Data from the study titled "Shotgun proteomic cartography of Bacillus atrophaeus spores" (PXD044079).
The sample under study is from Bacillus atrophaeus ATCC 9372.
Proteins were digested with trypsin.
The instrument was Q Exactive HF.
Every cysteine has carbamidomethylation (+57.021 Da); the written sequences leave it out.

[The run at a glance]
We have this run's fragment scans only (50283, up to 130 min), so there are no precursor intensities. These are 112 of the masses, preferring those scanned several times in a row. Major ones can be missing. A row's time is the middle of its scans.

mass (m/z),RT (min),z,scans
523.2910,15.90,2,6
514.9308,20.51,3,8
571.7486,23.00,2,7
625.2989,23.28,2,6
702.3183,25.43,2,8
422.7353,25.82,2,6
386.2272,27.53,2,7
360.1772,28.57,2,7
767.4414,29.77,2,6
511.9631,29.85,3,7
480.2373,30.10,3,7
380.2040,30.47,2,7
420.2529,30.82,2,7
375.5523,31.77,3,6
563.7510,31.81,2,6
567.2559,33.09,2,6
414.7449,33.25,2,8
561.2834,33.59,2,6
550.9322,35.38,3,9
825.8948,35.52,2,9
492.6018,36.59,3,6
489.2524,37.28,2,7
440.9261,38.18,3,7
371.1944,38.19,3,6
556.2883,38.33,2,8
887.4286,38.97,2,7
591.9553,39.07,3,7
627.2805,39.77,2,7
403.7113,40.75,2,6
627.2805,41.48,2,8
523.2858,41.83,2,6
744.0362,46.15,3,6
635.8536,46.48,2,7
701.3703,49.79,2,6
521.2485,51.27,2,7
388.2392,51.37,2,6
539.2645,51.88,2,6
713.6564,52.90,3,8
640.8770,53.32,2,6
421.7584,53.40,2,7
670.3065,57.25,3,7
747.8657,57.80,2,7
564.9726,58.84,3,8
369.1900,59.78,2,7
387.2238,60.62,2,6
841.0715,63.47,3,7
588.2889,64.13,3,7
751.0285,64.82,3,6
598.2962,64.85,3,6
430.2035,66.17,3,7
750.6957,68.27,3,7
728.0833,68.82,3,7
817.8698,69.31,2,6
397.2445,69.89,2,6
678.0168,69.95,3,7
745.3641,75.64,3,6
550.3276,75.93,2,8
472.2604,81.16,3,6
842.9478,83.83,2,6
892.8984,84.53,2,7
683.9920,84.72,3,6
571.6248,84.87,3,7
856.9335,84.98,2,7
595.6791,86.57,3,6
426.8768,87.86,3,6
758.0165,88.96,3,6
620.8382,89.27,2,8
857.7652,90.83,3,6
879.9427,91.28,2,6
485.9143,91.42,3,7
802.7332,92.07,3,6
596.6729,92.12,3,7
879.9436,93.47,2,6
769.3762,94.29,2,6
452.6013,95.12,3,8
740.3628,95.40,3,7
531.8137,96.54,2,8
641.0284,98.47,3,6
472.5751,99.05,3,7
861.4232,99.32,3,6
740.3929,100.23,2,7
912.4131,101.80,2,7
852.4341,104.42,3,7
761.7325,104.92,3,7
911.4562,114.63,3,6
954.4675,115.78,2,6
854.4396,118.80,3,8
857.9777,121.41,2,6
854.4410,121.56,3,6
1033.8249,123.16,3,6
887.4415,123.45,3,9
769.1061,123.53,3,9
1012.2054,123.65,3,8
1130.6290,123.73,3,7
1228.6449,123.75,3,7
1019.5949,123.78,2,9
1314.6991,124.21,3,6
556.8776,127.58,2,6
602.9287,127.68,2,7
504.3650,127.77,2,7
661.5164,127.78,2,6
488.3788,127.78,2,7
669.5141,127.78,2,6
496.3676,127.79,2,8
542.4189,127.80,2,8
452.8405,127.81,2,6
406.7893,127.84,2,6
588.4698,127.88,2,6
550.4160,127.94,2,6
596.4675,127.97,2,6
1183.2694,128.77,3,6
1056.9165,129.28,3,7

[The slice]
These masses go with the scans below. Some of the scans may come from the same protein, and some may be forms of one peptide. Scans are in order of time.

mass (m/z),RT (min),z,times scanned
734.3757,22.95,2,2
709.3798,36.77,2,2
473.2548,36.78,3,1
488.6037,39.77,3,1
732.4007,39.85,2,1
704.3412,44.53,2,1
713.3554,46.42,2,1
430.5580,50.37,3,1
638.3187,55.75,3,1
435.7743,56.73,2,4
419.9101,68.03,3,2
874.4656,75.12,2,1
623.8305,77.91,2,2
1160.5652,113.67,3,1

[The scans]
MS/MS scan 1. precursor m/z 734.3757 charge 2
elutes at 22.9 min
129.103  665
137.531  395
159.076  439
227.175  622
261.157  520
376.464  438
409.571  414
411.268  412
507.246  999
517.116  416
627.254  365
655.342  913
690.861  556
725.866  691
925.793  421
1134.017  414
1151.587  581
First choice: SAGTGDSKFDKLNK - fairly high, 90%
Interpreted peaks: [(129.103, "y_1-H2O"), (159.076, "b_2"), (261.157, "y_2"), (655.342, "y_12++"), (690.861, "y_13++"), (725.866, "prec-NH3++")]

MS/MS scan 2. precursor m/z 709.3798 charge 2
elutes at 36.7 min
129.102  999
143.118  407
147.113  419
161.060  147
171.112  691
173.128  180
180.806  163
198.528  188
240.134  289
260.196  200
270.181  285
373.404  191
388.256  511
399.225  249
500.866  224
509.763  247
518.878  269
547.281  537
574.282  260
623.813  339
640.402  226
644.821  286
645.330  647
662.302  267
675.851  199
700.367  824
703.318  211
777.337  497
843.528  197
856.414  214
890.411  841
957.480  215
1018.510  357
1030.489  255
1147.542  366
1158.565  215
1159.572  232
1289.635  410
First choice: KTDDDKLVDGAIK - high, 99%
Interpreted peaks: [(129.102, "y_1-H2O"), (147.113, "y_1"), (260.196, "y_2"), (388.256, "y_4"), (645.330, "y_12++"), (700.367, "prec-H2O++"), (703.318, "b_6"), (843.528, "y_8"), (1030.489, "b_9"), (1158.565, "b_11"), (1159.572, "b_11 iso1"), (1289.635, "y_12")]

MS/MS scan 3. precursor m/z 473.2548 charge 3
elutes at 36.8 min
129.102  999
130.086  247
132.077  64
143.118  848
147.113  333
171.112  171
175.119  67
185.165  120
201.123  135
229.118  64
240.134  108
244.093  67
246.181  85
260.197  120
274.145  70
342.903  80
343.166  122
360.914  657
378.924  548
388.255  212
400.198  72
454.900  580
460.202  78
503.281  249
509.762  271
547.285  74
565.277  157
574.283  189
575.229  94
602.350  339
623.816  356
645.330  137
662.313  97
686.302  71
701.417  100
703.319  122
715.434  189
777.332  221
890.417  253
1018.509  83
Same neutral mass as scan 2, at another charge and at about the same time. The peaks in common include scan 2's b_6, y_1, y_2, y_4 and y_12++.
First choice: KTDDDKLVDGAIK - high, 99%
Interpreted peaks: [(129.102, "y_1-H2O"), (130.086, "y_1-NH3"), (147.113, "y_1"), (244.093, "internal DGA"), (260.197, "y_2"), (388.255, "y_4"), (400.198, "b_7-NH3++"), (460.202, "b_4"), (503.281, "y_5"), (575.229, "b_5"), (602.350, "y_6"), (645.330, "y_12++"), (686.302, "b_6-NH3"), (703.319, "b_6"), (715.434, "y_7")]
Further peaks fit a co-eluting peptide: GIVEKLDDDREK (3+), giving b_2 171.112, y_4 547.285, y_5 662.313, y_6 777.332, y_7 890.417, y_8 1018.509

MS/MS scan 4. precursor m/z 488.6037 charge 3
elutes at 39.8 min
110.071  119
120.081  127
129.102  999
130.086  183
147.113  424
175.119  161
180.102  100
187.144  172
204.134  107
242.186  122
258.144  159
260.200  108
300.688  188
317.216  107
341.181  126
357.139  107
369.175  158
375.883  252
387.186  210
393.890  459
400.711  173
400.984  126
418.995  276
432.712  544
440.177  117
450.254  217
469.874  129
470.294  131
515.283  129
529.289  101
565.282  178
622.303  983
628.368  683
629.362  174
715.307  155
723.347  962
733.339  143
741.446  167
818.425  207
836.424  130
First choice: LKETGVLTGDTTTK - high, 99%
Interpreted peaks: [(129.102, "y_1-H2O"), (130.086, "y_1-NH3"), (147.113, "y_1"), (242.186, "b_2"), (258.144, "internal KE"), (387.186, "internal ETGV"), (450.254, "y_4"), (529.289, "b_5"), (565.282, "y_5"), (622.303, "y_6"), (628.368, "b_6"), (723.347, "y_7"), (741.446, "b_7"), (818.425, "y_8-H2O"), (836.424, "y_8")]

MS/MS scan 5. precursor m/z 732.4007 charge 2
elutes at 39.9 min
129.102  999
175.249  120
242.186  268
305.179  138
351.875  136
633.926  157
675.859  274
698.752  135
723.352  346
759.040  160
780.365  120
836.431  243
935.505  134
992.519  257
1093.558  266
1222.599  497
The same neutral mass as scan 4, at another charge and at about the same time. Shared peaks include scan 4's b_2, y_7 and y_8.
First choice: LKETGVLTGDTTTK - high, 99%
Interpreted peaks: [(129.102, "y_1-H2O"), (242.186, "b_2"), (675.859, "y_13++"), (723.352, "y_7"), (836.431, "y_8"), (935.505, "y_9"), (992.519, "y_10"), (1093.558, "y_11"), (1222.599, "y_12")]

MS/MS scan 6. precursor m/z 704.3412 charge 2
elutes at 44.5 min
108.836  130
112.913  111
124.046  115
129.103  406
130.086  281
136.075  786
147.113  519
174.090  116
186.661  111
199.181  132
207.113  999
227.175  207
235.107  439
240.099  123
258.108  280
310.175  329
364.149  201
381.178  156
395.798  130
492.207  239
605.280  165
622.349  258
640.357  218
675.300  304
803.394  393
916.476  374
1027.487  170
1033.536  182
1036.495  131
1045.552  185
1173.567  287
First choice: AYEQIKSDYYK - high, 99%
Interpreted peaks: [(129.103, "y_1-H2O"), (130.086, "y_1-NH3"), (136.075, "immonium Y"), (147.113, "y_1"), (207.113, "a_2"), (235.107, "b_2"), (240.099, "internal EQ-H2O"), (258.108, "internal EQ"), (310.175, "y_2"), (364.149, "b_3"), (492.207, "b_4"), (675.300, "y_5"), (803.394, "y_6"), (916.476, "y_7"), (1173.567, "y_9")]

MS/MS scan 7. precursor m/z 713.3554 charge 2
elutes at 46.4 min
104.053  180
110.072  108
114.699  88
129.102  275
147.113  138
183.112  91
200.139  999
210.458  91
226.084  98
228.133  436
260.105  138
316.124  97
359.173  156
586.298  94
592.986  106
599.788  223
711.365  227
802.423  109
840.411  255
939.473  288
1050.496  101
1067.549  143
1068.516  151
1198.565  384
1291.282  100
First choice: NIMQVEYKDGTK - high, 99%
Interpreted peaks: [(104.053, "immonium M"), (129.102, "y_1-H2O"), (147.113, "y_1"), (200.139, "a_2"), (228.133, "b_2"), (260.105, "internal MQ"), (359.173, "b_3"), (586.298, "b_5"), (599.788, "y_10++"), (711.365, "y_6"), (840.411, "y_7"), (939.473, "y_8"), (1050.496, "y_9-NH3"), (1198.565, "y_10")]

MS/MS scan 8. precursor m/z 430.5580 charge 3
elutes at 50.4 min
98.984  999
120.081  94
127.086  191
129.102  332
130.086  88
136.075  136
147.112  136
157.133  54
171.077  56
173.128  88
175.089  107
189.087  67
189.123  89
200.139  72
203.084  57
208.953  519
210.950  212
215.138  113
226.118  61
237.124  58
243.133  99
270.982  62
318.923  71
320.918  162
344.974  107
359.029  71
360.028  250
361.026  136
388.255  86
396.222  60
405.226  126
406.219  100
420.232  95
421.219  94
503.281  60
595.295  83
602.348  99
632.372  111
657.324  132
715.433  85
Against scan 3, the neutral mass is about 128.09 Da lighter. The peaks in common include scan 3's y_1, y_4, y_5, y_6 and y_7.
First choice: TDDDKLVDGAIK - fairly high, 90%
Interpreted peaks: [(129.102, "y_1-H2O"), (130.086, "y_1-NH3"), (147.112, "y_1"), (189.087, "a_2"), (388.255, "y_4"), (503.281, "y_5"), (602.348, "y_6"), (715.433, "y_7")]

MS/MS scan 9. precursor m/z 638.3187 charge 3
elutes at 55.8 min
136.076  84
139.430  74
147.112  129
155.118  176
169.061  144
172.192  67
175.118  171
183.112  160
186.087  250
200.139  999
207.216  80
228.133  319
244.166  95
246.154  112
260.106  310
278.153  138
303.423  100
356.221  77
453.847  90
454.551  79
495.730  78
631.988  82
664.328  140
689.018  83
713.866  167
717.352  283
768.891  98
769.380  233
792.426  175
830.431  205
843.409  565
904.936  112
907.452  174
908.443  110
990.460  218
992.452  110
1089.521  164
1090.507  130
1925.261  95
Compared with scan 7, the neutral mass is about 487.24 Da heavier. The peaks in common include that scan's b_2 and y_1. Moved by the same mass, divided by the ion's charge: scan 7's y_10++ to 843.409 (y_14++ here).
First choice: NIMQVEYKDGTKEVMK - fairly high, 90%
Interpreted peaks: [(136.076, "immonium Y"), (147.112, "y_1"), (200.139, "a_2"), (228.133, "b_2"), (260.106, "internal MQ"), (278.153, "y_2"), (664.328, "y_11++"), (713.866, "y_12++"), (768.891, "y_13-H2O++"), (769.380, "y_13-NH3++"), (792.426, "y_7"), (843.409, "y_14++"), (907.452, "y_8")]

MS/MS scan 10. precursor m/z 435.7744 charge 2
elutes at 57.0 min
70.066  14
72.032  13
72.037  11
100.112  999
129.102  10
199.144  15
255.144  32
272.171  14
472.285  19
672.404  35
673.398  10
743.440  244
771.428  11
First choice: KGITPQVK - low, 45%
Interpreted peaks: [(70.066, "immonium P"), (129.102, "y_1-H2O")]

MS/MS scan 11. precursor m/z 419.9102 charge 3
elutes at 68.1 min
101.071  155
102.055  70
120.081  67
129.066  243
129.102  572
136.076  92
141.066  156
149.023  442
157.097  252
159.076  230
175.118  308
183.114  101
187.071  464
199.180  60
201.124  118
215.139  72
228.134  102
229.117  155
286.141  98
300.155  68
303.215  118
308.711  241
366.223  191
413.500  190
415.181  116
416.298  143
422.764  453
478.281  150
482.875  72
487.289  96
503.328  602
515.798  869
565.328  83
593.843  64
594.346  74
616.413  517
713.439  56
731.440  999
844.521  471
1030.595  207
First choice: AGVGEIDLSIKR - high, 99%
Interpreted peaks: [(101.071, "a_2"), (102.055, "immonium E"), (129.066, "b_2"), (129.102, "internal GV-CO"), (157.097, "internal GV"), (159.076, "internal GE-CO"), (175.118, "y_1"), (183.114, "internal LS-H2O"), (187.071, "internal GE"), (201.124, "internal LS"), (228.134, "b_3"), (229.117, "internal ID"), (286.141, "internal VGE"), (300.155, "internal GEI"), (303.215, "y_2"), (308.711, "y_5++"), (366.223, "y_6++"), (415.181, "internal GEID"), (416.298, "y_3"), (422.764, "y_7++"), (478.281, "y_8-H2O++"), (487.289, "y_8++"), (503.328, "y_4"), (515.798, "y_9++"), (565.328, "y_10++"), (593.843, "y_11++"), (594.346, "y_11++ iso1"), (616.413, "y_5"), (713.439, "y_6-H2O"), (731.440, "y_6"), (844.521, "y_7"), (1030.595, "y_9")]

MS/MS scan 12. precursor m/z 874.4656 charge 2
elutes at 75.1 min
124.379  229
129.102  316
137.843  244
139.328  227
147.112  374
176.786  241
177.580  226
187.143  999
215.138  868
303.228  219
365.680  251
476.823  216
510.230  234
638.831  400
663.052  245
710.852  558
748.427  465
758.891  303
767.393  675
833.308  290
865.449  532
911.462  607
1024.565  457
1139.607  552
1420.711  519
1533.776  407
First choice: TILSGHDLYATGTTGLK - fairly high, 90%
Interpreted peaks: [(129.102, "y_1-H2O"), (147.112, "y_1"), (187.143, "a_2"), (215.138, "b_2"), (638.831, "y_12++"), (710.852, "y_14++"), (748.427, "y_8"), (758.891, "y_15-NH3++"), (767.393, "y_15++"), (865.449, "prec-H2O++"), (1024.565, "y_10"), (1139.607, "y_11"), (1420.711, "y_14"), (1533.776, "y_15")]

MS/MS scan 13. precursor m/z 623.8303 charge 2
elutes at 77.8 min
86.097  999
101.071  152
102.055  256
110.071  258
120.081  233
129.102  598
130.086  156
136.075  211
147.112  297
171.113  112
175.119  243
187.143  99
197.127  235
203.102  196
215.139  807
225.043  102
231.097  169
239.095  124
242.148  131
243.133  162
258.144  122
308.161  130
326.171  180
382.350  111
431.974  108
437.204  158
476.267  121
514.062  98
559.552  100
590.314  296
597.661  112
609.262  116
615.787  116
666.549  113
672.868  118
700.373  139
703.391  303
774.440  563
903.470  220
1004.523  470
First choice: ELTEAINSLEK - high, 99%
Interpreted peaks: [(86.097, "immonium L/I"), (102.055, "a_1"), (129.102, "y_1-H2O"), (130.086, "y_1-NH3"), (147.112, "y_1"), (203.102, "internal TE-CO"), (215.139, "a_2"), (231.097, "internal TE"), (243.133, "b_2"), (258.144, "y_2-H2O"), (326.171, "b_3-H2O"), (476.267, "y_4"), (590.314, "y_5"), (703.391, "y_6"), (774.440, "y_7"), (903.470, "y_8"), (1004.523, "y_9")]

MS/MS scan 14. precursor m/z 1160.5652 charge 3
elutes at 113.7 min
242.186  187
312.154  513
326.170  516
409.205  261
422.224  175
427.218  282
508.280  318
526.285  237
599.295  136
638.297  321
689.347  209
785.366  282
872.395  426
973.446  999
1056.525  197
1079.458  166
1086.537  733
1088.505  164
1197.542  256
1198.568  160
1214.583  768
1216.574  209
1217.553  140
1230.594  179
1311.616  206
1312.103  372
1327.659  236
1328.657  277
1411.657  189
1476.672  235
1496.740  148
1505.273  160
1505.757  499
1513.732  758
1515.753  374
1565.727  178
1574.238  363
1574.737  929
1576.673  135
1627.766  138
First choice: DTIPVETVYSEMKENNIGEIQITSFSESTSK selected as M+3 - fairly high, 95%
Interpreted peaks: [(312.154, "b_3-H2O"), (326.170, "internal PVE"), (409.205, "b_4-H2O"), (422.224, "y_4"), (427.218, "b_4"), (508.280, "b_5-H2O"), (526.285, "b_5"), (638.297, "y_6"), (689.347, "internal PVETVY"), (785.366, "y_7"), (872.395, "y_8"), (973.446, "y_9"), (1056.525, "y_19++"), (1086.537, "y_10"), (1197.542, "y_11-NH3"), (1214.583, "y_11"), (1216.574, "b_11-H2O"), (1311.616, "y_23++"), (1327.659, "y_12"), (1328.657, "y_12 iso1"), (1411.657, "y_25++"), (1476.672, "b_13-NH3"), (1513.732, "y_14"), (1565.727, "y_28-NH3++"), (1574.238, "y_28++"), (1574.737, "y_28++ iso1")]

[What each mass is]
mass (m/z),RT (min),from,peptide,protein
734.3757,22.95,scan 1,SAGTGDSKFDKLNK,Carboxy-terminal processing protease (A0ABM5LXJ9)
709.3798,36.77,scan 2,KTDDDKLVDGAIK,Carboxy-terminal processing protease (A0ABM5LXJ9)
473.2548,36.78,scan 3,KTDDDKLVDGAIK,Carboxy-terminal processing protease (A0ABM5LXJ9)
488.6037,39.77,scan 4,LKETGVLTGDTTTK,Carboxy-terminal processing protease (A0ABM5LXJ9)
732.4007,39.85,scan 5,LKETGVLTGDTTTK,Carboxy-terminal processing protease (A0ABM5LXJ9)
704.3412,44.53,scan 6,AYEQIKSDYYK,Carboxy-terminal processing protease (A0ABM5LXJ9)
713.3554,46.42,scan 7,NIMQVEYKDGTK,Carboxy-terminal processing protease (A0ABM5LXJ9)
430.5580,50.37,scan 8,TDDDKLVDGAIK,Carboxy-terminal processing protease (A0ABM5LXJ9)
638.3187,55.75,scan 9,NIMQVEYKDGTKEVMK,Carboxy-terminal processing protease (A0ABM5LXJ9)
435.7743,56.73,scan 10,KGITPQVK (only a guess),"Carboxy-terminal processing protease (A0ABM5LXJ9), if the peptide is right"
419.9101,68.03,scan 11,AGVGEIDLSIKR,Carboxy-terminal processing protease (A0ABM5LXJ9)
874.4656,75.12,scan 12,TILSGHDLYATGTTGLK,mgsA
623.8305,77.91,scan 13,ELTEAINSLEK,Carboxy-terminal processing protease (A0ABM5LXJ9)
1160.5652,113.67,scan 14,DTIPVETVYSEMKENNIGEIQITSFSESTSK selected as M+3,Carboxy-terminal processing protease (A0ABM5LXJ9)

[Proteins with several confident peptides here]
- Scans 1, 2, 3, 4, 5, 6, 7, 8, 9, 11, 13 and 14: 10 peptides of Carboxy-terminal processing protease (BATR1942_08490, A0ABM5LXJ9). These scans cover residues 36-73, 174-227, 261-276 and 426-439 of its 466 residues. Scan 10 may belong here too.